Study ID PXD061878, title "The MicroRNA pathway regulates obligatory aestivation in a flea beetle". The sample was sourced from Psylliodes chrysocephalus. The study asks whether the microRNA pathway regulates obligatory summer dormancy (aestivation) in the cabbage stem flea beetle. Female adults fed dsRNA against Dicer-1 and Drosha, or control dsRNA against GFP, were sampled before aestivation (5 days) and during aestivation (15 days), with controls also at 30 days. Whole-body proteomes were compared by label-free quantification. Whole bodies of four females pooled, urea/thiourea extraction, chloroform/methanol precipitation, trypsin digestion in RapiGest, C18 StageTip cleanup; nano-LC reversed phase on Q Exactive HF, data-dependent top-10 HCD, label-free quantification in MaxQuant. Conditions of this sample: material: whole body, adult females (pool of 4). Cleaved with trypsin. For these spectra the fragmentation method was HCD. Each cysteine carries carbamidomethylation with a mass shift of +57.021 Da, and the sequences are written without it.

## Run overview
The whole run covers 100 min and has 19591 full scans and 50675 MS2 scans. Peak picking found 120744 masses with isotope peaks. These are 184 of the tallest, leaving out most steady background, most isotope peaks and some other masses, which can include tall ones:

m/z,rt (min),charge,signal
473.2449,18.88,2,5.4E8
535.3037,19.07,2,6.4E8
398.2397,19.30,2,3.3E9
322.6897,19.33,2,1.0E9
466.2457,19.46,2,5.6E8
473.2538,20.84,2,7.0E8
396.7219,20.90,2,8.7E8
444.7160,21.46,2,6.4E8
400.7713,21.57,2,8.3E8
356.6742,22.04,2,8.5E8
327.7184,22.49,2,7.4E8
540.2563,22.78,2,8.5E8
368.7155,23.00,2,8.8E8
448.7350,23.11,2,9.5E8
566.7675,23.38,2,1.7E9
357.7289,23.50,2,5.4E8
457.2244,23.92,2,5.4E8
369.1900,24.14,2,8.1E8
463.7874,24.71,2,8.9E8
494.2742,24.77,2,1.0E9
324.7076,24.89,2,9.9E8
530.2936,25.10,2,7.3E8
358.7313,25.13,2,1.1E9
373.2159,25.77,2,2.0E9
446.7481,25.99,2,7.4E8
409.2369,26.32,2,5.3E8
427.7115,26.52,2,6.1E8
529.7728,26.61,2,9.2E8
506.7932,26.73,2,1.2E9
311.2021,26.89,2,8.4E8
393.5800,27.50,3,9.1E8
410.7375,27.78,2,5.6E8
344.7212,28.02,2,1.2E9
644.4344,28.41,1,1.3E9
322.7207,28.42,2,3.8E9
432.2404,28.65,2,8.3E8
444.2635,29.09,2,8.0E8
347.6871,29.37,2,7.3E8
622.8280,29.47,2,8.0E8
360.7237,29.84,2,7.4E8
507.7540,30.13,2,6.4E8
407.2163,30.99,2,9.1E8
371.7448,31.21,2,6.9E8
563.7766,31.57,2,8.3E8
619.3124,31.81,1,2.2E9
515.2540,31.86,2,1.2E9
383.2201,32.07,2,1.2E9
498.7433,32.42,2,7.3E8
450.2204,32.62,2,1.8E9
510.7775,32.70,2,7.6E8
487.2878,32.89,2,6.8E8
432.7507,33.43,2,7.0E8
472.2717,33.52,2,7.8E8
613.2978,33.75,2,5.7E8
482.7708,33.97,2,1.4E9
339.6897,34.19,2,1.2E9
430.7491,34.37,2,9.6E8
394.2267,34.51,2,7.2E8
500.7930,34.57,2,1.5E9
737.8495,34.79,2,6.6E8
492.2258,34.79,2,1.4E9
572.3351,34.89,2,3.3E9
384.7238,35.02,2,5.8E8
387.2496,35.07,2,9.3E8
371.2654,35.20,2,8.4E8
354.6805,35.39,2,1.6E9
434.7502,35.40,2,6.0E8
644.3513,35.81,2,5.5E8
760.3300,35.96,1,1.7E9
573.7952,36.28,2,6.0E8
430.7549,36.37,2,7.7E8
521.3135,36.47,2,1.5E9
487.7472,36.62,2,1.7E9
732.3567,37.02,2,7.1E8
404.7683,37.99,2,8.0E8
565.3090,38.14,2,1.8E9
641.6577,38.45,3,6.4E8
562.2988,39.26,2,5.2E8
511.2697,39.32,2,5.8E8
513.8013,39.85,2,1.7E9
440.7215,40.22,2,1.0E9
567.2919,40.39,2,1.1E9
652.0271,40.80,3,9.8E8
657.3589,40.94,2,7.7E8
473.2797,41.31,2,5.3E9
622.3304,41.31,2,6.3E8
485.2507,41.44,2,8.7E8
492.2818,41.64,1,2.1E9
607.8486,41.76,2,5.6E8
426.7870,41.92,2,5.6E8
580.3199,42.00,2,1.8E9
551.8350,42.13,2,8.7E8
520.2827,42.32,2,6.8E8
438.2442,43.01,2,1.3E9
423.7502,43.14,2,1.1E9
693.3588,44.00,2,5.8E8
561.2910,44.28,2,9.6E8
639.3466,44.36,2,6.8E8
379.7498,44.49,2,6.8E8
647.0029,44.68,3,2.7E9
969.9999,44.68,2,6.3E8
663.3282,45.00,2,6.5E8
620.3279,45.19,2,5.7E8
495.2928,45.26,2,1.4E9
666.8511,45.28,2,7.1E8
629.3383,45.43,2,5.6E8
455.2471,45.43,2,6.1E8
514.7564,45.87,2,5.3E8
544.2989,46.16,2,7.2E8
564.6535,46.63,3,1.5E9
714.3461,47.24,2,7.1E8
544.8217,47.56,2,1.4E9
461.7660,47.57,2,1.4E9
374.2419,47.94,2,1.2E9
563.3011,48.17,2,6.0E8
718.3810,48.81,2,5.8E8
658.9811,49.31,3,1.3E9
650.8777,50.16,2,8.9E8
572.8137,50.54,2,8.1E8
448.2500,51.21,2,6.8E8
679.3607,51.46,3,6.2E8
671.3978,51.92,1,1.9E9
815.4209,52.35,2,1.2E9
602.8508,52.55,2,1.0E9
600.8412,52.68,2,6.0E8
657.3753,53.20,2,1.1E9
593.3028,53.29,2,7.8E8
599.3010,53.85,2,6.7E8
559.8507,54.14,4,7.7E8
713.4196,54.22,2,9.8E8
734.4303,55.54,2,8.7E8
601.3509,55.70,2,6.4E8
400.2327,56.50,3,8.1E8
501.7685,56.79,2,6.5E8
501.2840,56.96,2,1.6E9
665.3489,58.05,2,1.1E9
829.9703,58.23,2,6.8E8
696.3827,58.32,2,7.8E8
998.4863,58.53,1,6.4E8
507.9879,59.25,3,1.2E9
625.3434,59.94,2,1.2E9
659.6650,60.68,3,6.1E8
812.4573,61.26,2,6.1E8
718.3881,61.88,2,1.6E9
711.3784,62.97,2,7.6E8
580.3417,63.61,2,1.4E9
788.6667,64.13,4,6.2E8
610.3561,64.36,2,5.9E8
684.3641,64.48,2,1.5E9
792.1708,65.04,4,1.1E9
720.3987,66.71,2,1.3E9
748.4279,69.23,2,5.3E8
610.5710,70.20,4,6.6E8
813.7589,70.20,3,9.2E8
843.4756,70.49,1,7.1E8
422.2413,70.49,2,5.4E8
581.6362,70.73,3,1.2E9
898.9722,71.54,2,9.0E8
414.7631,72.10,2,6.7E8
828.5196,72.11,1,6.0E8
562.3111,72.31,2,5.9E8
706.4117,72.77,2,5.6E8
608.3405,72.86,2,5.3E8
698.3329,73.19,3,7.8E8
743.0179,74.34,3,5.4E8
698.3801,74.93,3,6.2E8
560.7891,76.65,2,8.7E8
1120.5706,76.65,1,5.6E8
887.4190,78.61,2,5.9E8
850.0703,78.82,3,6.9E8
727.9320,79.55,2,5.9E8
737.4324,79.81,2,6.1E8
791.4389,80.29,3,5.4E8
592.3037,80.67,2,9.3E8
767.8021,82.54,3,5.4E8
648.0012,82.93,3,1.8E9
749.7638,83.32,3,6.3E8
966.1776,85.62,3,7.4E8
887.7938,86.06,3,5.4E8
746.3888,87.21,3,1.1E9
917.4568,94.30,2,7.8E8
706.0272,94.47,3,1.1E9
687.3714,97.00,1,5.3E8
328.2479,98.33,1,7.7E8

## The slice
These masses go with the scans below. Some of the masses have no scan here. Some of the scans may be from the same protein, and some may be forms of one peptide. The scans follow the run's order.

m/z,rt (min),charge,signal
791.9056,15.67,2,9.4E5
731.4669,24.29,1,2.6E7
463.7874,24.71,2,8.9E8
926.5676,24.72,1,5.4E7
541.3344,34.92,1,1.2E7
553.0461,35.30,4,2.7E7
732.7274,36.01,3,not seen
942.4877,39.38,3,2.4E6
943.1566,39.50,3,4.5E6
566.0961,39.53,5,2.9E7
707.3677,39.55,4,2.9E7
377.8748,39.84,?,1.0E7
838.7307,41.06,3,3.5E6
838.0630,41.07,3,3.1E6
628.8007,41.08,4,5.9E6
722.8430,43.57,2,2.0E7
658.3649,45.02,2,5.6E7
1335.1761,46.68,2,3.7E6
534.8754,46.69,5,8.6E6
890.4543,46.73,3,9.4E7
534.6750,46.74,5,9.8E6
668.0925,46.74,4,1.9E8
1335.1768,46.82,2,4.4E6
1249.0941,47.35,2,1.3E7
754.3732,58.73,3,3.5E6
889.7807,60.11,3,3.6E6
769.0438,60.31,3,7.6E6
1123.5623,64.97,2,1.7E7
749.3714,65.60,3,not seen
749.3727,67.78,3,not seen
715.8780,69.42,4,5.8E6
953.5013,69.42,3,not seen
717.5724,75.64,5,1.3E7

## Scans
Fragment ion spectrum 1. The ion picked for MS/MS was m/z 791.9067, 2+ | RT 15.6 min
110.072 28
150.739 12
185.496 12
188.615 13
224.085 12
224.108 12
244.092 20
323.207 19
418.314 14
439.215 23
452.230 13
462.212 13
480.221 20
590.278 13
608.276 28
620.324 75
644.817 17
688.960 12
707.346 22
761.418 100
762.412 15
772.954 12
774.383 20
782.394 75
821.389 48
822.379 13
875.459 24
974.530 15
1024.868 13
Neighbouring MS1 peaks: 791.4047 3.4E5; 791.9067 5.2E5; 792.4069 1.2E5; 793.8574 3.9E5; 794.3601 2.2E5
Best candidate: ENVHQVNPPKYEK as its M+1 isotope
Chance of being right: 0.99
From: a variant or close relative of Myosin heavy chain, muscle (PSYICH_LOCUS1747, A0A9P0CBR1)
Fragment annotation:
110.072  H immonium
244.092  b2
323.207  internal PPK
439.215  y3
462.212  b4-H2O
480.221  b4
608.276  b5
620.324  y10++
644.817  b11-H2O++
707.346  b6
761.418  y6
782.394  prec-H2O++
821.389  b7
875.459  y7
974.530  y8

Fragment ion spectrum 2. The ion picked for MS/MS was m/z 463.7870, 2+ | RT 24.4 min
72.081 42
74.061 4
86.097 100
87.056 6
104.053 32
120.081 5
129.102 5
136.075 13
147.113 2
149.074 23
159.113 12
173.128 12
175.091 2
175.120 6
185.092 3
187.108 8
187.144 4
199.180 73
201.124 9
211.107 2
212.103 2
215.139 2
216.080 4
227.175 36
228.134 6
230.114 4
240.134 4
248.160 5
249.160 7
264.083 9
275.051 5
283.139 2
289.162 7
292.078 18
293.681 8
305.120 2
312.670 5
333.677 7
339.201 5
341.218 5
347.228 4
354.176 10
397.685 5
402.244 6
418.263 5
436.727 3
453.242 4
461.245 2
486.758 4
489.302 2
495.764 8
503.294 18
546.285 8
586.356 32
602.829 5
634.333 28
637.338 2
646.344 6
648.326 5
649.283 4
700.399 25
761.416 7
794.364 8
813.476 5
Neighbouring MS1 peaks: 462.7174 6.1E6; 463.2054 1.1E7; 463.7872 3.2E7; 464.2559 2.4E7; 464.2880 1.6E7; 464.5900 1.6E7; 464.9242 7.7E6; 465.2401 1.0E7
Best candidate: ILNPAAVTK
Chance of being right: 0.99
From: a variant or close relative of Myosin heavy chain, muscle (PSYICH_LOCUS1747, A0A9P0CBR1)
Fragment annotation:
72.081  V immonium
74.061  T immonium
86.097  L/I immonium
87.056  N immonium
129.102  y1-H2O
147.113  y1
199.180  a2
201.124  y4-NH3++
212.103  internal NP
227.175  b2
228.134  internal LN
240.134  internal PAA
248.160  y2
283.139  internal NPA
293.681  y6++
339.201  internal PAAV
341.218  b3
347.228  y3
354.176  internal NPAA
418.263  y4
489.302  y5
586.356  y6
700.399  y7
813.476  y8

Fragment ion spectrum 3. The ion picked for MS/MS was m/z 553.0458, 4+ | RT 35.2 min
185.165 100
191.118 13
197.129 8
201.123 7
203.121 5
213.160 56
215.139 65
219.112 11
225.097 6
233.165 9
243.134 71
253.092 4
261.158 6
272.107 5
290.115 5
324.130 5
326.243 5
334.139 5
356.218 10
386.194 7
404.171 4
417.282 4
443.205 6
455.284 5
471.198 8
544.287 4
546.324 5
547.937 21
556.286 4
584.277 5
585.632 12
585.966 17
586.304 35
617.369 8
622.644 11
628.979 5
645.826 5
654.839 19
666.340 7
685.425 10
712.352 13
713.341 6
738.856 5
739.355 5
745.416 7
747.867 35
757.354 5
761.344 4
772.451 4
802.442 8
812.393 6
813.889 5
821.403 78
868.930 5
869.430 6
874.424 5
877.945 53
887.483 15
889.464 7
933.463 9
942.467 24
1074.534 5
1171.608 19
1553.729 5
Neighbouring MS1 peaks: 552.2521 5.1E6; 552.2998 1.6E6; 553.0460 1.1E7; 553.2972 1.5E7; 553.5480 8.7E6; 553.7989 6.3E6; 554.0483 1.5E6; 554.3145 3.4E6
Best candidate: LVIEIFADHPGQSGGAAEK(+14.02)GAK
Chance of being right: 0.75
Other candidates: LVIEIFADHPGQSGGAAE(+14.02)KGAK (0.10)
From: a variant or close relative of Myosin heavy chain, muscle (PSYICH_LOCUS1747, A0A9P0CBR1), if the peptide is right
Fragment annotation, assuming the first:
185.165  a2
191.118  internal FA-CO
201.123  y2-NH3
213.160  b2
215.139  internal IE-CO
219.112  internal FA
225.097  internal DH-CO
233.165  internal IF-CO
243.134  internal IE
253.092  internal DH
261.158  internal IF
324.130  internal ADH
326.243  b3
334.139  internal FAD
356.218  internal IEI
417.282  y4
455.284  b4
471.198  internal FADH
546.324  y5
547.937  y17+++
585.632  y18+++
585.966  y18+++ M+1
586.304  y13++
617.369  y6
645.826  y14-H2O++
654.839  y14++
666.340  y20+++
712.352  y15++
738.856  y16-H2O++
739.355  y16-NH3++
745.416  y8
747.867  y16++
802.442  y9
812.393  y17-H2O++
821.403  y17++
868.930  y18-H2O++
869.430  y18-NH3++
877.945  y18++
889.464  y10
933.463  y19-H2O++
942.467  y19++
1171.608  y13

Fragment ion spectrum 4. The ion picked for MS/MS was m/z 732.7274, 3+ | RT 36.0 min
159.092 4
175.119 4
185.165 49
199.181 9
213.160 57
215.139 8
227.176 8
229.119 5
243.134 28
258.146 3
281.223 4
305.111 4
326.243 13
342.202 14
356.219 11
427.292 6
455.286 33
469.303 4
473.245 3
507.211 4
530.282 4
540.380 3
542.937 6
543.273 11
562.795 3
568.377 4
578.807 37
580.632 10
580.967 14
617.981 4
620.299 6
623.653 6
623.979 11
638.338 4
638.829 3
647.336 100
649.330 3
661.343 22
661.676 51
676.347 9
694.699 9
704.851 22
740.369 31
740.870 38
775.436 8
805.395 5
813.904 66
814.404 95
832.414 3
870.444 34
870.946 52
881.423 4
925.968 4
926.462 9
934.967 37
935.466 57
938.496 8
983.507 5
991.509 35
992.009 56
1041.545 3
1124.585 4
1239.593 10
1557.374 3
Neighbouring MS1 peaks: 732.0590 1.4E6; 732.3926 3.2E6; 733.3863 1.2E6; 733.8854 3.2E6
Best candidate: LVIEIFADHPGQSGGAAEKGAK as its M+1 isotope
Chance of being right: 0.90
From: a variant or close relative of Myosin heavy chain, muscle (PSYICH_LOCUS1747, A0A9P0CBR1)
Fragment annotation:
185.165  a2
213.160  b2
215.139  internal IE-CO
243.134  internal IE
258.146  y3-NH3
326.243  b3
356.219  internal IEI
427.292  a4
455.286  b4
540.380  a5
568.377  b5
623.979  y19+++
638.829  y14-H2O++
661.676  y20+++
694.699  y21+++
740.870  y16++
805.395  y17-H2O++
814.404  y17++
870.946  y18++
926.462  y19-H2O++
935.466  y19++
983.507  y20-NH3++
992.009  y20++
1041.545  y21++

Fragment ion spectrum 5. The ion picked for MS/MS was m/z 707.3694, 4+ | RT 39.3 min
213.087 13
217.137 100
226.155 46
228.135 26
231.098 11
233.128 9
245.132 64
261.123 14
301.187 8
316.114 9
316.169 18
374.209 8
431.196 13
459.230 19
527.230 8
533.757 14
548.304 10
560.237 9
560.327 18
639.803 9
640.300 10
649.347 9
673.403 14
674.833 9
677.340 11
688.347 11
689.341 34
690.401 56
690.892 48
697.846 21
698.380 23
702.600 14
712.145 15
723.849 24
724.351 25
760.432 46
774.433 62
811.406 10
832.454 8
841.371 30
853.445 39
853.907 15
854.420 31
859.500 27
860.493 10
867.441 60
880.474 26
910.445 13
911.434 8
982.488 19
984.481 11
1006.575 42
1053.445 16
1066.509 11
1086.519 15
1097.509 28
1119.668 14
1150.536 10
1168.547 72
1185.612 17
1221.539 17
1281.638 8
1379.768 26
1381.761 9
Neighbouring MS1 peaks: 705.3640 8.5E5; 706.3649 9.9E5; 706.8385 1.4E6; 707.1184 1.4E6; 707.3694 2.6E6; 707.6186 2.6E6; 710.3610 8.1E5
Best candidate: PKPAKQEGDDPDPAPYLFVSLEQKR as its M+1 isotope
Chance of being right: 0.90
From: Myosin heavy chain, muscle (PSYICH_LOCUS1747, A0A9P0CBR1)
Fragment annotation:
226.155  b2
374.209  internal PYL
533.757  b10++
560.327  y9++
639.803  b12++
640.300  b12++ M+1
673.403  y5
689.341  b19+++
723.849  b14++
724.351  b14++ M+1
760.432  y6
774.433  y13++
811.406  y21+++
853.907  b16++
859.500  y7
867.441  y23+++
880.474  y15++
910.445  b17++
1006.575  y8
1066.509  b10
1119.668  y9
1379.768  y11

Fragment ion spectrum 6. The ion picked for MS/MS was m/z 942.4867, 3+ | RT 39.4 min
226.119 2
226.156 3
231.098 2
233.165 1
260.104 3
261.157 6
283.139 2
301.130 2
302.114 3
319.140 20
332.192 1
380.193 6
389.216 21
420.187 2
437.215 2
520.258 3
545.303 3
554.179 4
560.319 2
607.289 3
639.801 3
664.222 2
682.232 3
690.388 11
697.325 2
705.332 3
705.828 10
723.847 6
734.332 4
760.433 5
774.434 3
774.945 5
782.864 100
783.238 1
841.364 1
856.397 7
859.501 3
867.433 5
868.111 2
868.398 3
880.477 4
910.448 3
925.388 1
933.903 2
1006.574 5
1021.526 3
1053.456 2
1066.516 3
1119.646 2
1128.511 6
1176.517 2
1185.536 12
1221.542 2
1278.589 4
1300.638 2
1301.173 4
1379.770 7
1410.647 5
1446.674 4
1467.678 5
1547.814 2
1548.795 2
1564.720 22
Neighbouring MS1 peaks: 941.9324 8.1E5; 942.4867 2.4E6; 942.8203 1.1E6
Best candidate: PKPAKQEGDDPDPAPYLFVSLEQKR
Chance of being right: 0.90
From: Myosin heavy chain, muscle (PSYICH_LOCUS1747, A0A9P0CBR1)
Fragment annotation:
226.156  b2
560.319  y4
639.801  b12++
690.388  y11++
723.847  b14++
760.433  y6
774.434  y13++
859.501  y7
880.477  y15++
910.448  b17++
1006.574  y8
1066.516  b10
1119.646  y9
1278.589  b12
1379.770  y11
1446.674  b14

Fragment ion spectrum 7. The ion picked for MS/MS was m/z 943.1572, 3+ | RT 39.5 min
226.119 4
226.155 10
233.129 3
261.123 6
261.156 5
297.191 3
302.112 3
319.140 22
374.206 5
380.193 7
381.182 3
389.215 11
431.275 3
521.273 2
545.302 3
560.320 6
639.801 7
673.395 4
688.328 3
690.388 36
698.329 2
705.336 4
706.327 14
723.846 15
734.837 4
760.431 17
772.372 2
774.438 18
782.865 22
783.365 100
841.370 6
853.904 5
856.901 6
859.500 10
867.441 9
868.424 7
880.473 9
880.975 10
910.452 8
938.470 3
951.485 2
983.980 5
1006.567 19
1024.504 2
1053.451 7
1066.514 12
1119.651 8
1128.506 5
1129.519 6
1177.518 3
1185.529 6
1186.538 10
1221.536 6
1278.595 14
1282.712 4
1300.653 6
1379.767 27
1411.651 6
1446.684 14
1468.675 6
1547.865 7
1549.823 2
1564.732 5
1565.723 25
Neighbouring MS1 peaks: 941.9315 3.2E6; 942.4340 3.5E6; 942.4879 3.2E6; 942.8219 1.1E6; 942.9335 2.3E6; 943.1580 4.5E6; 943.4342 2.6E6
Best candidate: PKPAKQEGDDPDPAPYLFVSLEQKR as its M+2 isotope
Chance of being right: 0.99
From: Myosin heavy chain, muscle (PSYICH_LOCUS1747, A0A9P0CBR1)
Fragment annotation:
226.155  b2
233.129  internal PY-CO
261.123  internal PY
297.191  internal KPA
374.206  internal PYL
431.275  y3
521.273  internal PYLF
560.320  y4
639.801  b12++
673.395  y5
688.328  b13++
690.388  y11++
723.846  b14++
760.431  y6
772.372  b15++
774.438  y13++
853.904  b16++
859.500  y7
867.441  y23+++
880.473  y15++
880.975  y15++ M+1
910.452  b17++
951.485  b9
983.980  b18++
1006.567  y8
1024.504  b19-H2O++
1066.514  b10
1119.651  y9
1278.595  b12
1282.712  y10
1300.653  y23++
1379.767  y11
1446.684  b14
1547.865  y13

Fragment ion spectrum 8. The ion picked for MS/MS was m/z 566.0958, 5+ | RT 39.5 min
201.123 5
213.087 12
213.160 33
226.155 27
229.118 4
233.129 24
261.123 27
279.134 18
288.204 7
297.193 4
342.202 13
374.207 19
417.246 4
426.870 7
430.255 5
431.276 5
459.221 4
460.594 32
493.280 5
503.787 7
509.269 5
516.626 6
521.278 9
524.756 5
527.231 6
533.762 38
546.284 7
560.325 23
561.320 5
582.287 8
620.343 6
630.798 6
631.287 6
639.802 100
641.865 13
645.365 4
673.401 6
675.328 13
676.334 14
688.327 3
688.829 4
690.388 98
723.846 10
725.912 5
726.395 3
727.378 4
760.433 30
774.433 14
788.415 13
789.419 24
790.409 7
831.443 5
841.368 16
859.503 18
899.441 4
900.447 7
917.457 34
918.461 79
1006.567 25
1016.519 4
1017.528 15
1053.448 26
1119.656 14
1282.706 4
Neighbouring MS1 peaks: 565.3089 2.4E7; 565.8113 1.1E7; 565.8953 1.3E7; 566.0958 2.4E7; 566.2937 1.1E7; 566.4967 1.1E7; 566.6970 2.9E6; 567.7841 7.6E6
Best candidate: PKPAKQEGDDPDPAPYLFVSLEQKR as its M+1 isotope
Chance of being right: 0.99
From: Myosin heavy chain, muscle (PSYICH_LOCUS1747, A0A9P0CBR1)
Fragment annotation:
201.123  internal SL
213.087  internal DP
226.155  b2
233.129  internal PY-CO
261.123  internal PY
297.193  internal KPA
374.207  internal PYL
426.870  b12+++
430.255  y7++
431.276  y3
459.221  b13+++
460.594  y11+++
503.787  y8++
516.626  y13+++
521.278  internal PYLF
524.756  b10-H2O++
533.762  b10++
582.287  b11++
620.343  internal PYLFV
630.798  b12-H2O++
631.287  b12-NH3++
639.802  b12++
641.865  y10++
673.401  y5
688.327  b13++
688.829  b13++ M+1
690.388  y11++
723.846  b14++
725.912  y12++
760.433  y6
774.433  y13++
859.503  y7
1006.567  y8
1119.656  y9
1282.706  y10

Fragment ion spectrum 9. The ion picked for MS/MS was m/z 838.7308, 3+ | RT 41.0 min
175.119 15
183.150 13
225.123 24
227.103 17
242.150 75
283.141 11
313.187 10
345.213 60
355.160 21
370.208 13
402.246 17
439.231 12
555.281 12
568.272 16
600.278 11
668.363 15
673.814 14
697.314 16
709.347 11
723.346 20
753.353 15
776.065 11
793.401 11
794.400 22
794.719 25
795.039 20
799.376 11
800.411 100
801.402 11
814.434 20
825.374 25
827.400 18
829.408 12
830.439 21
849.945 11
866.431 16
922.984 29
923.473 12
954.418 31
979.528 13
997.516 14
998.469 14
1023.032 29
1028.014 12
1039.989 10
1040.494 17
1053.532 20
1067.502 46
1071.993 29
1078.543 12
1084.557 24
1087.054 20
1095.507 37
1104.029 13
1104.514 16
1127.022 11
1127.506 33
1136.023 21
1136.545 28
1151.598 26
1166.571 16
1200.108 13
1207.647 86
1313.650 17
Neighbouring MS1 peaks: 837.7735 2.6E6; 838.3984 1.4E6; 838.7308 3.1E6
Best candidate: LQQFFNHHM(+15.99)FVLEQEEYTR as its M+2 isotope
Chance of being right: 0.99
From: a variant or close relative of Myosin heavy chain, muscle (PSYICH_LOCUS1747, A0A9P0CBR1)
Fragment annotation:
175.119  y1
225.123  b2-NH3
242.150  b2
370.208  b3
439.231  y3
568.272  y4
600.278  b9++
673.814  b10++
697.314  y5
723.346  b11++
799.376  y12++
825.374  y6
954.418  y7
998.469  y15++
1039.989  y16-CH4SO++
1040.494  y16-CH4SO++ M+1
1067.502  y8
1071.993  y16++
1127.022  y17-H2O++
1127.506  y17-NH3++
1136.023  y17++
1166.571  y9
1313.650  y10

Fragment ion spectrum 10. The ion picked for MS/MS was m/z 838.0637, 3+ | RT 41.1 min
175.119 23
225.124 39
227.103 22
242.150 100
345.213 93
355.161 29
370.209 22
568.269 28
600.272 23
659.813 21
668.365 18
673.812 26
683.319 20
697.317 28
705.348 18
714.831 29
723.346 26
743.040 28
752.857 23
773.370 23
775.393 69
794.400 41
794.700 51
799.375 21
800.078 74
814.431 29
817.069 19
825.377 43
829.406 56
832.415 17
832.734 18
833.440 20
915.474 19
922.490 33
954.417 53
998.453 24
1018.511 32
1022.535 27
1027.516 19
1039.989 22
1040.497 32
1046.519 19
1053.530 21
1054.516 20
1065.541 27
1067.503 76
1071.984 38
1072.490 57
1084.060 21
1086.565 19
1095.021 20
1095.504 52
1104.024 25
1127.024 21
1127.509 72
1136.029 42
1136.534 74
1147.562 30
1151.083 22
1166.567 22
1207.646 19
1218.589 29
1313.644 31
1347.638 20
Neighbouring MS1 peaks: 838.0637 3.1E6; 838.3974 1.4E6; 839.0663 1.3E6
Best candidate: LQQFFNHHM(+15.99)FVLEQEEYTR
Chance of being right: 0.99
From: a variant or close relative of Myosin heavy chain, muscle (PSYICH_LOCUS1747, A0A9P0CBR1)
Fragment annotation:
175.119  y1
225.124  b2-NH3
242.150  b2
370.209  b3
568.269  y4
600.272  b9++
673.812  b10++
697.317  y5
714.831  b11-NH3++
723.346  b11++
799.375  y12++
825.377  y6
954.417  y7
998.453  y15++
1039.989  y16-CH4SO++
1040.497  y16-CH4SO++ M+1
1067.503  y8
1071.984  y16++
1072.490  y16++ M+1
1104.024  y17-CH4SO++
1127.024  y17-H2O++
1127.509  y17-NH3++
1136.029  y17++
1136.534  y17++ M+1
1166.567  y9
1313.644  y10

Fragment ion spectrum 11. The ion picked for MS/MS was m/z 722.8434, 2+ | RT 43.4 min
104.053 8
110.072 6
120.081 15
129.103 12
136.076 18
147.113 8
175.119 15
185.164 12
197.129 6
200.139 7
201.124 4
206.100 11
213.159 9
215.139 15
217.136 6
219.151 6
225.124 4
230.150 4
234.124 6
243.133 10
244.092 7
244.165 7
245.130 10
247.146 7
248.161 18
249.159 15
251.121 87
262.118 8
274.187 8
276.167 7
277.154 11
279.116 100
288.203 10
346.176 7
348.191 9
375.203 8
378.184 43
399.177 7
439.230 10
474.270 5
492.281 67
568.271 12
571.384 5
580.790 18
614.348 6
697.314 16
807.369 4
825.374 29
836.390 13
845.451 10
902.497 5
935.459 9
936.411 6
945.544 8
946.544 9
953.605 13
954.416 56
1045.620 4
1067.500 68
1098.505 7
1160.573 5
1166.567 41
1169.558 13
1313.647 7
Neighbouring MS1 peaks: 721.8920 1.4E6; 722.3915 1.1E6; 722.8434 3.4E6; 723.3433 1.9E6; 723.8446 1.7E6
Against scan 10, this peptide measures about 1067.50 Da lighter. The peaks in common include that scan's y1, y4, y5, y6, y7, y8, y9 and y10.
Best candidate: MFVLEQEEYTR
Chance of being right: 0.99
From: a variant or close relative of Myosin heavy chain, muscle (PSYICH_LOCUS1747, A0A9P0CBR1)
Fragment annotation:
104.053  M immonium
120.081  F immonium
136.076  Y immonium
175.119  y1
185.164  internal VL-CO
213.159  internal VL
215.139  internal LE-CO
219.151  internal FV-CO
225.124  internal LE-H2O
243.133  internal LE
247.146  internal FV
251.121  a2
276.167  y2
279.116  b2
378.184  b3
439.230  y3
568.271  y4
697.314  y5
807.369  y6-H2O
825.374  y6
936.411  y7-H2O
954.416  y7
1067.500  y8
1166.567  y9
1313.647  y10

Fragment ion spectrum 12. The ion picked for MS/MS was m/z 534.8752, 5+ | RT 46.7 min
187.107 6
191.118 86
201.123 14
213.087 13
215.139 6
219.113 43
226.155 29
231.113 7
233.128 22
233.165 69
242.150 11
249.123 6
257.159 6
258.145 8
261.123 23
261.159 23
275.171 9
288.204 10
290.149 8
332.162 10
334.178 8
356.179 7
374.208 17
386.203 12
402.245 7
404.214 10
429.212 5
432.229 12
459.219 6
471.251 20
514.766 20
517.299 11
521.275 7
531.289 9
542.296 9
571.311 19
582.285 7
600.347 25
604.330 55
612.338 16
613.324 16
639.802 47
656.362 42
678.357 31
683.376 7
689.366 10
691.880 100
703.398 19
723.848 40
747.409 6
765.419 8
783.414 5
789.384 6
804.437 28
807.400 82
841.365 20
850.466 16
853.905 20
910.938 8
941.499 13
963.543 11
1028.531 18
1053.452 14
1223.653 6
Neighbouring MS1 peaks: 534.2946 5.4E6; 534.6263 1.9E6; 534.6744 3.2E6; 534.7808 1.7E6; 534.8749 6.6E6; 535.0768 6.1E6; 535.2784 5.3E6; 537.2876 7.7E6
Best candidate: PKPAKQEGDDPDPAPYLFVSLEQK as its M+1 isotope
Chance of being right: 0.99
From: Myosin heavy chain, muscle (PSYICH_LOCUS1747, A0A9P0CBR1)
Fragment annotation:
226.155  b2
257.159  y2-H2O
258.145  y2-NH3
275.171  y2
332.162  internal APY
334.178  internal FVS
356.179  b10+++
374.208  internal PYL
386.203  y3-H2O
404.214  y3
429.212  internal PAPY
459.219  b13+++
517.299  y4
521.275  internal PYLF
542.296  internal PAPYL
582.285  b11++
604.330  y5
612.338  y10++
639.802  b12++
689.366  internal PAPYLF
703.398  y6
723.848  b14++
850.466  y7
853.905  b16++
963.543  y8

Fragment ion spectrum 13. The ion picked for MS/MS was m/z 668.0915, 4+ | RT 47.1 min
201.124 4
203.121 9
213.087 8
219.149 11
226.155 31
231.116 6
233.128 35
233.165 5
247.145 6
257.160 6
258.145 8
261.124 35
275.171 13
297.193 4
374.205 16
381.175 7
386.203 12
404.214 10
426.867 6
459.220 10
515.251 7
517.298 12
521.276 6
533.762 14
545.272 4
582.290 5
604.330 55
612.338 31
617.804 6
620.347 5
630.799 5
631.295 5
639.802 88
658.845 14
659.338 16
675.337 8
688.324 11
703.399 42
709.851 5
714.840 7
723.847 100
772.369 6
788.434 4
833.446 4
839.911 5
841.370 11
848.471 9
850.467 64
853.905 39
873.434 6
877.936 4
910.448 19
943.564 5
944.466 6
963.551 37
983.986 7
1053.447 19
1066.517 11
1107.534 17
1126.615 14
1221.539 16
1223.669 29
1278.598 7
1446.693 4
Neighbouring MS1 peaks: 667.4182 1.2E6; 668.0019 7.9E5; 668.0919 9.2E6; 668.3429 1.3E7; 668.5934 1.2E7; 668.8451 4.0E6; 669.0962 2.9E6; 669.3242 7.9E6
Against scan 6, this peptide measures about 156.10 Da lighter. The peaks in common include that scan's b2, b10, b12, b12++, b14, b14++ and b17++. Moved by the same mass: scan 6's y4 to 404.214 (y3 here), y6 to 604.330 (y5 here), y7 to 703.399 (y6 here), y8 to 850.467 (y7 here), y9 to 963.551 (y8 here).
Best candidate: PKPAKQEGDDPDPAPYLFVSLEQK
Chance of being right: 0.99
From: Myosin heavy chain, muscle (PSYICH_LOCUS1747, A0A9P0CBR1)
Fragment annotation:
201.124  internal SL
213.087  internal DP
219.149  internal FV-CO
226.155  b2
233.128  internal PY-CO
247.145  internal FV
257.160  y2-H2O
258.145  y2-NH3
261.124  internal PY
275.171  y2
297.193  internal KPA
374.205  internal PYL
381.175  internal PDPA
386.203  y3-H2O
404.214  y3
426.867  b12+++
459.220  b13+++
515.251  b15+++
517.298  y4
521.276  internal PYLF
533.762  b10++
582.290  b11++
604.330  y5
612.338  y10++
620.347  internal PYLFV
630.799  b12-H2O++
631.295  b12-H2O++ M+1
639.802  b12++
688.324  b13++
703.399  y6
714.840  b14-H2O++
723.847  b14++
772.369  b15++
833.446  y7-NH3
850.467  y7
853.905  b16++
910.448  b17++
963.551  y8
983.986  b18++
1066.517  b10
1126.615  y9
1223.669  y10
1278.598  b12
1446.693  b14

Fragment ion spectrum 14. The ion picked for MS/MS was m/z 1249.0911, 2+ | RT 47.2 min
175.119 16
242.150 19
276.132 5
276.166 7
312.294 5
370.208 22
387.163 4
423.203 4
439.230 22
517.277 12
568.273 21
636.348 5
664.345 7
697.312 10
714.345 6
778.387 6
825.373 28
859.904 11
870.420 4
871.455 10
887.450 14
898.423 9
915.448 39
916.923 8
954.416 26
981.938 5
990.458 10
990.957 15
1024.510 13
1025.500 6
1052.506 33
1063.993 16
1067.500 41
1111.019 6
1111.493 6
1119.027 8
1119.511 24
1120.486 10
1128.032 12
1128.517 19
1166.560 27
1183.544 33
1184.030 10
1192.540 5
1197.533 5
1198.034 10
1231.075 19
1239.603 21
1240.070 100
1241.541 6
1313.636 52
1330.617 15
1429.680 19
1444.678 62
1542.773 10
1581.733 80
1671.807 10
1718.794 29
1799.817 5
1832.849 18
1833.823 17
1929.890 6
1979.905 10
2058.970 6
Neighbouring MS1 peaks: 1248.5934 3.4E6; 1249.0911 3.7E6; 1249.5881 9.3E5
Best candidate: LQQFFNHHMFVLEQEEYTR as its M+1 isotope
Chance of being right: 0.99
From: a variant or close relative of Myosin heavy chain, muscle (PSYICH_LOCUS1747, A0A9P0CBR1)
Fragment annotation:
175.119  y1
242.150  b2
276.132  internal QF
276.166  y2
370.208  b3
423.203  internal QFF
439.230  y3
517.277  b4
568.273  y4
636.348  a5
664.345  b5
697.312  y5
778.387  b6
825.373  y6
859.904  y13++
887.450  a7
898.423  b7-NH3
915.448  b7
916.923  y14++
954.416  y7
981.938  y15-NH3++
990.458  y15++
990.957  y15++ M+1
1024.510  a8
1052.506  b8
1063.993  y16++
1067.500  y8
1111.019  b17++
1119.511  y17-NH3++
1166.560  y9
1183.544  b9
1240.070  prec-NH3++
1313.636  y10
1330.617  b10
1429.680  b11
1444.678  y11
1542.773  b12
1581.733  y12
1671.807  b13
1718.794  y13
1832.849  y14
1979.905  y15

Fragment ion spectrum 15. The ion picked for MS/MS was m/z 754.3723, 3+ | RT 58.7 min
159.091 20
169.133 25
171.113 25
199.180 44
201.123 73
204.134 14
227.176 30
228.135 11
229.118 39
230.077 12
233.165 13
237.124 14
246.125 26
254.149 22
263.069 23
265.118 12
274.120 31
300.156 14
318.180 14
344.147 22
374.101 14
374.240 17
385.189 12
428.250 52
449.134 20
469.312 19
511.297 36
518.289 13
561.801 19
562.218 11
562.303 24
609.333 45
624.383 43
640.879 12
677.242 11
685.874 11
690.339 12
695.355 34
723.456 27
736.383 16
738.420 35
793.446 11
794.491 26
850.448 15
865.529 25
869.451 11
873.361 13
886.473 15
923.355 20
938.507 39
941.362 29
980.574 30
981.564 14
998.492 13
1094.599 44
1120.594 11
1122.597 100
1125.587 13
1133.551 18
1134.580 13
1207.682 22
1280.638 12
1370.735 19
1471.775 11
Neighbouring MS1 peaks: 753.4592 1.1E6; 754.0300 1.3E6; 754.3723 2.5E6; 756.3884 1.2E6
Best candidate: VEDM(+15.99)ADLTYLNDAAVLHNLK
Chance of being right: 0.99
From: a variant or close relative of Myosin heavy chain, muscle (PSYICH_LOCUS1747, A0A9P0CBR1)
Fragment annotation:
201.123  a2
229.118  b2
300.156  internal ADL
344.147  b3
374.240  y3
449.134  internal DM(+15.99)AD
511.297  y4
562.218  b5
624.383  y5
677.242  b6
685.874  y12++
723.456  y6
794.491  y7
850.448  y15++
865.529  y8
873.361  b8-H2O
1094.599  y10
1207.682  y11
1370.735  y12
1471.775  y13

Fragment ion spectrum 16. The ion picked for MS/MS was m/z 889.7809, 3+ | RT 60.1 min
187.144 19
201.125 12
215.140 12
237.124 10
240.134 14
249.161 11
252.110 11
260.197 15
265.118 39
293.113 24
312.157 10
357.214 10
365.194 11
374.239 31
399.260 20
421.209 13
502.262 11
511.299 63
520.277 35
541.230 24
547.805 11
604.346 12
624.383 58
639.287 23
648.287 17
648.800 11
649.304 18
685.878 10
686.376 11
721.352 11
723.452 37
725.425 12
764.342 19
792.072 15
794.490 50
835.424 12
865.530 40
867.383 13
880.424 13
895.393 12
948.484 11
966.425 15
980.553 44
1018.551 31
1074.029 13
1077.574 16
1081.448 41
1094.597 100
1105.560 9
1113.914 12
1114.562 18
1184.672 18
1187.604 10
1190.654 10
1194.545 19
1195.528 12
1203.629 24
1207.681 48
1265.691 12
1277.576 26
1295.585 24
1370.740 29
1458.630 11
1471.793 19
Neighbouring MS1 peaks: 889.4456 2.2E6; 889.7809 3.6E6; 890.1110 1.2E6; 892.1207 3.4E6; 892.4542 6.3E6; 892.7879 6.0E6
Best candidate: YEKVEDMADLTYLNDAAVLHNLK as its M+2 isotope
Chance of being right: 0.99
From: a variant or close relative of Myosin heavy chain, muscle (PSYICH_LOCUS1747, A0A9P0CBR1)
Fragment annotation:
187.144  internal LT-CO
215.140  internal LT
252.110  internal HN
260.197  y2
265.118  a2
293.113  b2
357.214  y3-NH3
365.194  internal LHN
374.239  y3
421.209  b3
502.262  b4-H2O
511.299  y4
520.277  b4
541.230  b9++
547.805  y10++
604.346  y11++
624.383  y5
639.287  b11-H2O++
685.878  y12++
686.376  y12++ M+1
723.452  y6
764.342  b6
794.490  y7
865.530  y8
895.393  b7
966.425  b8
980.553  y9
1077.574  y10-NH3
1081.448  b9
1094.597  y10
1190.654  y11-NH3
1194.545  b10
1207.681  y11
1277.576  b11-H2O
1295.585  b11
1370.740  y12
1471.793  y13

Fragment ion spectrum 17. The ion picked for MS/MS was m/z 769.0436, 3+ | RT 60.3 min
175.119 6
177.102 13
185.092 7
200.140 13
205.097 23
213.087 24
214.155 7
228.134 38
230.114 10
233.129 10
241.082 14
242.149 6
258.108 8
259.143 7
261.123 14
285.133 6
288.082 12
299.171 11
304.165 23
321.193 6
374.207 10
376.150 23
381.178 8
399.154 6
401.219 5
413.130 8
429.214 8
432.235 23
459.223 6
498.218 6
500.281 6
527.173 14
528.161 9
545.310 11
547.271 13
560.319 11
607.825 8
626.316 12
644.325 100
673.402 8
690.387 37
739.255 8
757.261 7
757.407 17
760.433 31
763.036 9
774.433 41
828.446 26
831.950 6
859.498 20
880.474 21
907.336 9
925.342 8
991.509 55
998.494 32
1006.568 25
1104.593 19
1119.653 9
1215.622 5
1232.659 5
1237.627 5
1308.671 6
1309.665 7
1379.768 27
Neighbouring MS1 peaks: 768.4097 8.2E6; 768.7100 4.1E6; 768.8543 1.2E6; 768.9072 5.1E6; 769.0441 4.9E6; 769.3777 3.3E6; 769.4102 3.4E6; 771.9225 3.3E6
Best candidate: QEGDDPDPAPYLFVSLEQKR as its M+1 isotope
Chance of being right: 0.99
From: Myosin heavy chain, muscle (PSYICH_LOCUS1747, A0A9P0CBR1)
Fragment annotation:
175.119  y1
230.114  a2
241.082  b2-NH3
258.108  b2
288.082  internal GDD
374.207  internal PYL
381.178  internal PDPA
413.130  b4-NH3
429.214  internal PAPY
527.173  b5-H2O
528.161  b5-NH3
560.319  y4
673.402  y5
690.387  y11++
739.255  b7-H2O
757.261  b7
760.433  y6
763.036  prec-NH3+++
774.433  y13++
831.950  y14++
859.498  y7
880.474  y15++
907.336  b9-H2O
1006.568  y8
1119.653  y9
1379.768  y11

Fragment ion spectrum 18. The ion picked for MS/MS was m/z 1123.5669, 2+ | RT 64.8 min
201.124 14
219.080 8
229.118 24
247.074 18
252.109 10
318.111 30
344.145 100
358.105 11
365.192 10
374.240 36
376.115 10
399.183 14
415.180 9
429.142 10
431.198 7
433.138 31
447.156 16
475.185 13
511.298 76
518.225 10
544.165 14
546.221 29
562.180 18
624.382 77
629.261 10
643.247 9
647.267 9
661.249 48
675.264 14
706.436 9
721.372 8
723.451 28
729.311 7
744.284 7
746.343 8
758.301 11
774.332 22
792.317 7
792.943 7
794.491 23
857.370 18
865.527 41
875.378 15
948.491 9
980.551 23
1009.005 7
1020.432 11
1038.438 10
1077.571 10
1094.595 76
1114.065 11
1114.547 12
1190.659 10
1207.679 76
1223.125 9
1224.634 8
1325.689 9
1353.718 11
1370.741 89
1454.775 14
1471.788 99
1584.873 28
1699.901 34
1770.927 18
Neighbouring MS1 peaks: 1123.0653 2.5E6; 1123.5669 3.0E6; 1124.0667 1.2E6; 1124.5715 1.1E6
Best candidate: VEDMADLTYLNDAAVLHNLK as its M+1 isotope
Chance of being right: 0.99
From: a variant or close relative of Myosin heavy chain, muscle (PSYICH_LOCUS1747, A0A9P0CBR1)
Fragment annotation:
201.124  a2
219.080  internal DM-CO
229.118  b2
247.074  internal DM
252.109  internal HN
318.111  internal DMA
344.145  b3
358.105  internal EDM-H2O
365.192  internal LHN
374.240  y3
376.115  internal EDM
431.198  internal MADL
433.138  internal DMAD
447.156  internal EDMA
475.185  b4
511.298  y4
518.225  a5
546.221  b5
624.382  y5
661.249  b6
723.451  y6
746.343  a7
774.332  b7
792.943  y14++
794.491  y7
857.370  b8-H2O
865.527  y8
875.378  b8
980.551  y9
1009.005  y18++
1020.432  b9-H2O
1038.438  b9
1077.571  y10-NH3
1094.595  y10
1114.065  prec-H2O++
1114.547  prec-NH3++
1190.659  y11-NH3
1207.679  y11
1353.718  y12-NH3
1370.741  y12
1454.775  y13-NH3
1471.788  y13
1584.873  y14
1699.901  y15
1770.927  y16

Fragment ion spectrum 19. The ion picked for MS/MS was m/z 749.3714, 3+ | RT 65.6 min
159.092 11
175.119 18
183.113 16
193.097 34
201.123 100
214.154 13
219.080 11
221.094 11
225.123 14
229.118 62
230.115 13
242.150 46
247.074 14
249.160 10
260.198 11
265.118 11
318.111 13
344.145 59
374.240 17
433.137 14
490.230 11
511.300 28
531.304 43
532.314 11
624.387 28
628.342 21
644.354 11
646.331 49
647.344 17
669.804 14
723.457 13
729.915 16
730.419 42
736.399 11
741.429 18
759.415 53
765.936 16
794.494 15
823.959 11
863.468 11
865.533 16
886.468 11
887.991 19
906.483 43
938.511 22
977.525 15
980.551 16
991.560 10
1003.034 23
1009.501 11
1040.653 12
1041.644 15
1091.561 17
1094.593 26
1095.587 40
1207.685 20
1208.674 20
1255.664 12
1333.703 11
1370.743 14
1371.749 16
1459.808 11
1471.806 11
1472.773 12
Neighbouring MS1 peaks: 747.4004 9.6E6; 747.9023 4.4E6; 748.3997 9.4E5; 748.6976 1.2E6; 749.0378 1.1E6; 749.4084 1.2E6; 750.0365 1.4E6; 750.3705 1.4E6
Relative to scan 15, the neutral mass is about 15.00 Da lighter. Shared peaks include scan 15's b2, b3, y3, y4, y5, y6, y7 and y8.
Best candidate: VEDMADLTYLN(+0.98)DAAVLHNLK
Chance of being right: 0.65
From: a variant or close relative of Myosin heavy chain, muscle (PSYICH_LOCUS1747, A0A9P0CBR1), if the peptide is right
Fragment annotation:
201.123  a2
229.118  b2
242.150  internal AAV
260.198  y2
318.111  internal DMA
344.145  b3
374.240  y3
433.137  internal DMAD
511.300  y4
624.387  y5
723.457  y6
794.494  y7
865.533  y8
886.468  y16++
980.551  y9
1009.501  y18++
1095.587  y10
1208.674  y11
1371.749  y12
1472.773  y13

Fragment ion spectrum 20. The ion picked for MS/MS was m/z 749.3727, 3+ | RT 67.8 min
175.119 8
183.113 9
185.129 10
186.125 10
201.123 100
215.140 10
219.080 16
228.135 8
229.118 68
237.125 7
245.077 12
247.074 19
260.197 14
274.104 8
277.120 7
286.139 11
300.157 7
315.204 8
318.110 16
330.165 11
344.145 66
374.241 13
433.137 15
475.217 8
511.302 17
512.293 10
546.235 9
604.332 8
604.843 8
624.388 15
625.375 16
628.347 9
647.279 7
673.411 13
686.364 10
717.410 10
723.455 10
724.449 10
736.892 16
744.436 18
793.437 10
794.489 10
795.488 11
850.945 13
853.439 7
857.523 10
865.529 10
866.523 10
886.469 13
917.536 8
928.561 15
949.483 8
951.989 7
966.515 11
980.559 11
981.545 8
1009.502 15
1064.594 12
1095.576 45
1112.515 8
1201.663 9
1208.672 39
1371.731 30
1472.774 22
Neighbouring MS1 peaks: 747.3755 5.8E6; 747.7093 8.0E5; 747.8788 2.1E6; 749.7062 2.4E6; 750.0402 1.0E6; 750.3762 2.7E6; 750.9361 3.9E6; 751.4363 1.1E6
Compared with scan 15, the neutral mass is about 15.00 Da lighter. Recurring here: that scan's b2, b3, y3, y4, y5, y6, y7 and y8.
Best candidate: VEDMADLTYLN(+0.98)DAAVLHNLK
Chance of being right: 0.98
From: a variant or close relative of Myosin heavy chain, muscle (PSYICH_LOCUS1747, A0A9P0CBR1)
Fragment annotation:
201.123  a2
215.140  internal LT
219.080  internal DM-CO
228.135  internal NL
229.118  b2
245.077  internal ED
247.074  internal DM
260.197  y2
300.157  internal ADL
318.110  internal DMA
330.165  internal DLT
344.145  b3
374.241  y3
433.137  internal DMAD
511.302  y4
604.843  y11++
624.388  y5
686.364  y12++
723.455  y6
736.892  y13++
793.437  y14++
794.489  y7
850.945  y15++
865.529  y8
886.469  y16++
951.989  y17++
980.559  y9
1009.502  y18++
1095.576  y10
1208.672  y11
1371.731  y12
1472.774  y13

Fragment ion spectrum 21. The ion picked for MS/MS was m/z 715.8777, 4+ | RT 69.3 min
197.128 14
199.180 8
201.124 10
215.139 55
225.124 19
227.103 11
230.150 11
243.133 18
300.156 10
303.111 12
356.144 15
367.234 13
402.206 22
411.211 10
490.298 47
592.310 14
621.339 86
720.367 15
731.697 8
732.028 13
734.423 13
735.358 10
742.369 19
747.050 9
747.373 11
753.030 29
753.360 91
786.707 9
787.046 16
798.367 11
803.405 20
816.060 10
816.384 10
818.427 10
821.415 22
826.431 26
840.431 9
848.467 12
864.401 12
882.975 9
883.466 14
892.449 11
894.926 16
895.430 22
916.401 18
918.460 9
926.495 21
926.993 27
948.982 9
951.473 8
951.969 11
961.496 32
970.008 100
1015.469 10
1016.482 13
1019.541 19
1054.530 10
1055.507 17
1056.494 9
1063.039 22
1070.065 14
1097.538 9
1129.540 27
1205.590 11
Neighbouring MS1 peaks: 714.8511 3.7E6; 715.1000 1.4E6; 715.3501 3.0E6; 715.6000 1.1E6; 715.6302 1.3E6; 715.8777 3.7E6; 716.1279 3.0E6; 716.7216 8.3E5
Best candidate: TKGSAFQTVSSLYREQLNNLMTTLR as its M+2 isotope
Chance of being right: 0.99
From: a variant or close relative of Myosin heavy chain, muscle (PSYICH_LOCUS1747, A0A9P0CBR1)
Fragment annotation:
197.128  internal TL-H2O
201.124  internal TV
215.139  internal TL
230.150  b2
402.206  b8-H2O++
411.211  b8++
490.298  y4
592.310  b6
621.339  y5
720.367  b7
734.423  y6
803.405  b8-H2O
821.415  b8
826.431  y13++
848.467  y7
882.975  y14++
892.449  b16++
926.495  y15++
926.993  y15++ M+1
961.496  y16-NH3++
970.008  y16++
1019.541  y17++
1054.530  b19-NH3++
1063.039  b19++
1070.065  y18++

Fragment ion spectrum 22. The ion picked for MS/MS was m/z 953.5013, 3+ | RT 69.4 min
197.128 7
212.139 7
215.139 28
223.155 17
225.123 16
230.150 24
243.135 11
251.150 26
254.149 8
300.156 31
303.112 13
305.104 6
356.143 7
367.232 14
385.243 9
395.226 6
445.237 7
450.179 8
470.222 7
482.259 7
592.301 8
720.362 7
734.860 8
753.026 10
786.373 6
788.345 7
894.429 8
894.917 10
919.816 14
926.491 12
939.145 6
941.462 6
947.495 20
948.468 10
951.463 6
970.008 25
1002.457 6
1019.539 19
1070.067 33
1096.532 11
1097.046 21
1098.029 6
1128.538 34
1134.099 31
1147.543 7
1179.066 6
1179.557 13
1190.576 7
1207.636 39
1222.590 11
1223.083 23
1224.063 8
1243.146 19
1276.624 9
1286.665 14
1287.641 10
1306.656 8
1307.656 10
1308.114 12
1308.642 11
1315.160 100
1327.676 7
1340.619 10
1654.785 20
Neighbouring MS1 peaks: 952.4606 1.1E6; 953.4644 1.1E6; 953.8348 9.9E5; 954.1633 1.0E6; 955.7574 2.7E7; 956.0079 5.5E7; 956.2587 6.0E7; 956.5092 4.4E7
Best candidate: TKGSAFQTVSSLYREQLNNLMTTLR
Chance of being right: 0.90
From: a variant or close relative of Myosin heavy chain, muscle (PSYICH_LOCUS1747, A0A9P0CBR1)
Fragment annotation:
197.128  internal TL-H2O
212.139  b2-H2O
215.139  internal TL
230.150  b2
445.237  b5
592.301  b6
720.362  b7
919.816  y24+++
926.491  y15++
947.495  prec-H2O+++
970.008  y16++
1019.539  y17++
1070.067  y18++
1134.099  y19++
1207.636  b12
1243.146  y21++
1286.665  y22++
1306.656  y23-NH3++
1315.160  y23++

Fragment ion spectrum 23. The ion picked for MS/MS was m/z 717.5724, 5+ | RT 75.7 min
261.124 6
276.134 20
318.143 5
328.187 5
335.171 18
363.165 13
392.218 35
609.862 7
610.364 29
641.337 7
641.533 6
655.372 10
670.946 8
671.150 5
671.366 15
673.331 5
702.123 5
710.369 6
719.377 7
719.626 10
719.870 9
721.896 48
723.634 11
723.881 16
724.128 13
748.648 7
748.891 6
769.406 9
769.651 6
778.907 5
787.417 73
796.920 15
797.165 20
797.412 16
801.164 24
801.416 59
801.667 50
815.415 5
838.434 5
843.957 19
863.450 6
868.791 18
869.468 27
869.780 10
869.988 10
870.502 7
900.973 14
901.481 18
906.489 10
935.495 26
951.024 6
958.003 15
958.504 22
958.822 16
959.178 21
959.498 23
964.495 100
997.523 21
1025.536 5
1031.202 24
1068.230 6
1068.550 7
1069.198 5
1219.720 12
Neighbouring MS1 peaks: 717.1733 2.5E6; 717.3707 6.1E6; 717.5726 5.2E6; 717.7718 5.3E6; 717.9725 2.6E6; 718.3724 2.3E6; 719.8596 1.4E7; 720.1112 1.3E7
Best candidate: GSAFQTVSSLYREQLNNLMTTLRSTQPHFVR as its M+2 isotope
Chance of being right: 0.95
From: a variant or close relative of Myosin heavy chain, muscle (PSYICH_LOCUS1747, A0A9P0CBR1)
Fragment annotation:
276.134  internal FQ
328.187  y5++
335.171  a4
363.165  b4
392.218  y6++
655.372  y5
671.366  y11++
673.331  b7-H2O
719.377  y18+++
721.896  y12++
778.907  y13-NH3++
787.417  y13++
843.957  y14++
868.791  y21+++
900.973  y15++
901.481  y15++ M+1
906.489  y22+++
935.495  y23+++
958.003  y16++
958.504  y16++ M+1
964.495  y24+++
997.523  y25+++
1031.202  y26+++

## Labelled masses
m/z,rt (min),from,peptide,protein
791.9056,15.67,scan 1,ENVHQVNPPKYEK as its M+1 isotope,"a variant or close relative of Myosin heavy chain, muscle (A0A9P0CBR1)"
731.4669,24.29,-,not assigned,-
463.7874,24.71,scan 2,ILNPAAVTK,"a variant or close relative of Myosin heavy chain, muscle (A0A9P0CBR1)"
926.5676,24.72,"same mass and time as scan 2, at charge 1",ILNPAAVTK,"a variant or close relative of Myosin heavy chain, muscle (A0A9P0CBR1)"
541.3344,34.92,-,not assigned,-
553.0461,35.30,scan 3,LVIEIFADHPGQSGGAAEK(+14.02)GAK (uncertain),"a variant or close relative of Myosin heavy chain, muscle (A0A9P0CBR1), if the peptide is right"
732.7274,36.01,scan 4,LVIEIFADHPGQSGGAAEKGAK as its M+1 isotope,"a variant or close relative of Myosin heavy chain, muscle (A0A9P0CBR1)"
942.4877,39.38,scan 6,PKPAKQEGDDPDPAPYLFVSLEQKR,"Myosin heavy chain, muscle (A0A9P0CBR1)"
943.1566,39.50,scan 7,PKPAKQEGDDPDPAPYLFVSLEQKR as its M+2 isotope,"Myosin heavy chain, muscle (A0A9P0CBR1)"
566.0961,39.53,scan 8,PKPAKQEGDDPDPAPYLFVSLEQKR as its M+1 isotope,"Myosin heavy chain, muscle (A0A9P0CBR1)"
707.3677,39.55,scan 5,PKPAKQEGDDPDPAPYLFVSLEQKR as its M+1 isotope,"Myosin heavy chain, muscle (A0A9P0CBR1)"
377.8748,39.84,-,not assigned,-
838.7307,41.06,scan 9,LQQFFNHHM(+15.99)FVLEQEEYTR as its M+2 isotope,"a variant or close relative of Myosin heavy chain, muscle (A0A9P0CBR1)"
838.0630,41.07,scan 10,LQQFFNHHM(+15.99)FVLEQEEYTR,"a variant or close relative of Myosin heavy chain, muscle (A0A9P0CBR1)"
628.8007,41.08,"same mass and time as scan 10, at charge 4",LQQFFNHHM(+15.99)FVLEQEEYTR,"a variant or close relative of Myosin heavy chain, muscle (A0A9P0CBR1)"
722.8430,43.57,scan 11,MFVLEQEEYTR,"a variant or close relative of Myosin heavy chain, muscle (A0A9P0CBR1)"
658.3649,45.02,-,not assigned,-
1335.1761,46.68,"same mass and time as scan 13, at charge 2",PKPAKQEGDDPDPAPYLFVSLEQK,"Myosin heavy chain, muscle (A0A9P0CBR1)"
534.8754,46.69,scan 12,PKPAKQEGDDPDPAPYLFVSLEQK as its M+1 isotope,"Myosin heavy chain, muscle (A0A9P0CBR1)"
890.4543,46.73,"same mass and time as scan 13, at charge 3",PKPAKQEGDDPDPAPYLFVSLEQK,"Myosin heavy chain, muscle (A0A9P0CBR1)"
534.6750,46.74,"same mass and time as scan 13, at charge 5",PKPAKQEGDDPDPAPYLFVSLEQK,"Myosin heavy chain, muscle (A0A9P0CBR1)"
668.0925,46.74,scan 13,PKPAKQEGDDPDPAPYLFVSLEQK,"Myosin heavy chain, muscle (A0A9P0CBR1)"
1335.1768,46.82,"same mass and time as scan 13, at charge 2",PKPAKQEGDDPDPAPYLFVSLEQK,"Myosin heavy chain, muscle (A0A9P0CBR1)"
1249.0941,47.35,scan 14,LQQFFNHHMFVLEQEEYTR as its M+1 isotope,"a variant or close relative of Myosin heavy chain, muscle (A0A9P0CBR1)"
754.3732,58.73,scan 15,VEDM(+15.99)ADLTYLNDAAVLHNLK,"a variant or close relative of Myosin heavy chain, muscle (A0A9P0CBR1)"
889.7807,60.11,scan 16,YEKVEDMADLTYLNDAAVLHNLK as its M+2 isotope,"a variant or close relative of Myosin heavy chain, muscle (A0A9P0CBR1)"
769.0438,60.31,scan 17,QEGDDPDPAPYLFVSLEQKR as its M+1 isotope,"Myosin heavy chain, muscle (A0A9P0CBR1)"
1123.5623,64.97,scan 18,VEDMADLTYLNDAAVLHNLK as its M+1 isotope,"a variant or close relative of Myosin heavy chain, muscle (A0A9P0CBR1)"
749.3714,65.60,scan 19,VEDMADLTYLN(+0.98)DAAVLHNLK (uncertain),"a variant or close relative of Myosin heavy chain, muscle (A0A9P0CBR1), if the peptide is right"
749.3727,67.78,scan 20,VEDMADLTYLN(+0.98)DAAVLHNLK,"a variant or close relative of Myosin heavy chain, muscle (A0A9P0CBR1)"
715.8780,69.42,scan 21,TKGSAFQTVSSLYREQLNNLMTTLR as its M+2 isotope,"a variant or close relative of Myosin heavy chain, muscle (A0A9P0CBR1)"
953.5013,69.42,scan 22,TKGSAFQTVSSLYREQLNNLMTTLR,"a variant or close relative of Myosin heavy chain, muscle (A0A9P0CBR1)"
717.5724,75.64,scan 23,GSAFQTVSSLYREQLNNLMTTLRSTQPHFVR as its M+2 isotope,"a variant or close relative of Myosin heavy chain, muscle (A0A9P0CBR1)"

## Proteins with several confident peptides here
- Scans 1, 2, 4, 5, 6, 7, 8, 9, 10, 11, 12, 13, 14, 15, 16, 17, 18, 20, 21, 22 and 23: 12 peptides of Myosin heavy chain, muscle (PSYICH_LOCUS1747, A0A9P0CBR1) or of its close relatives. Scans 3 and 19 may belong here too.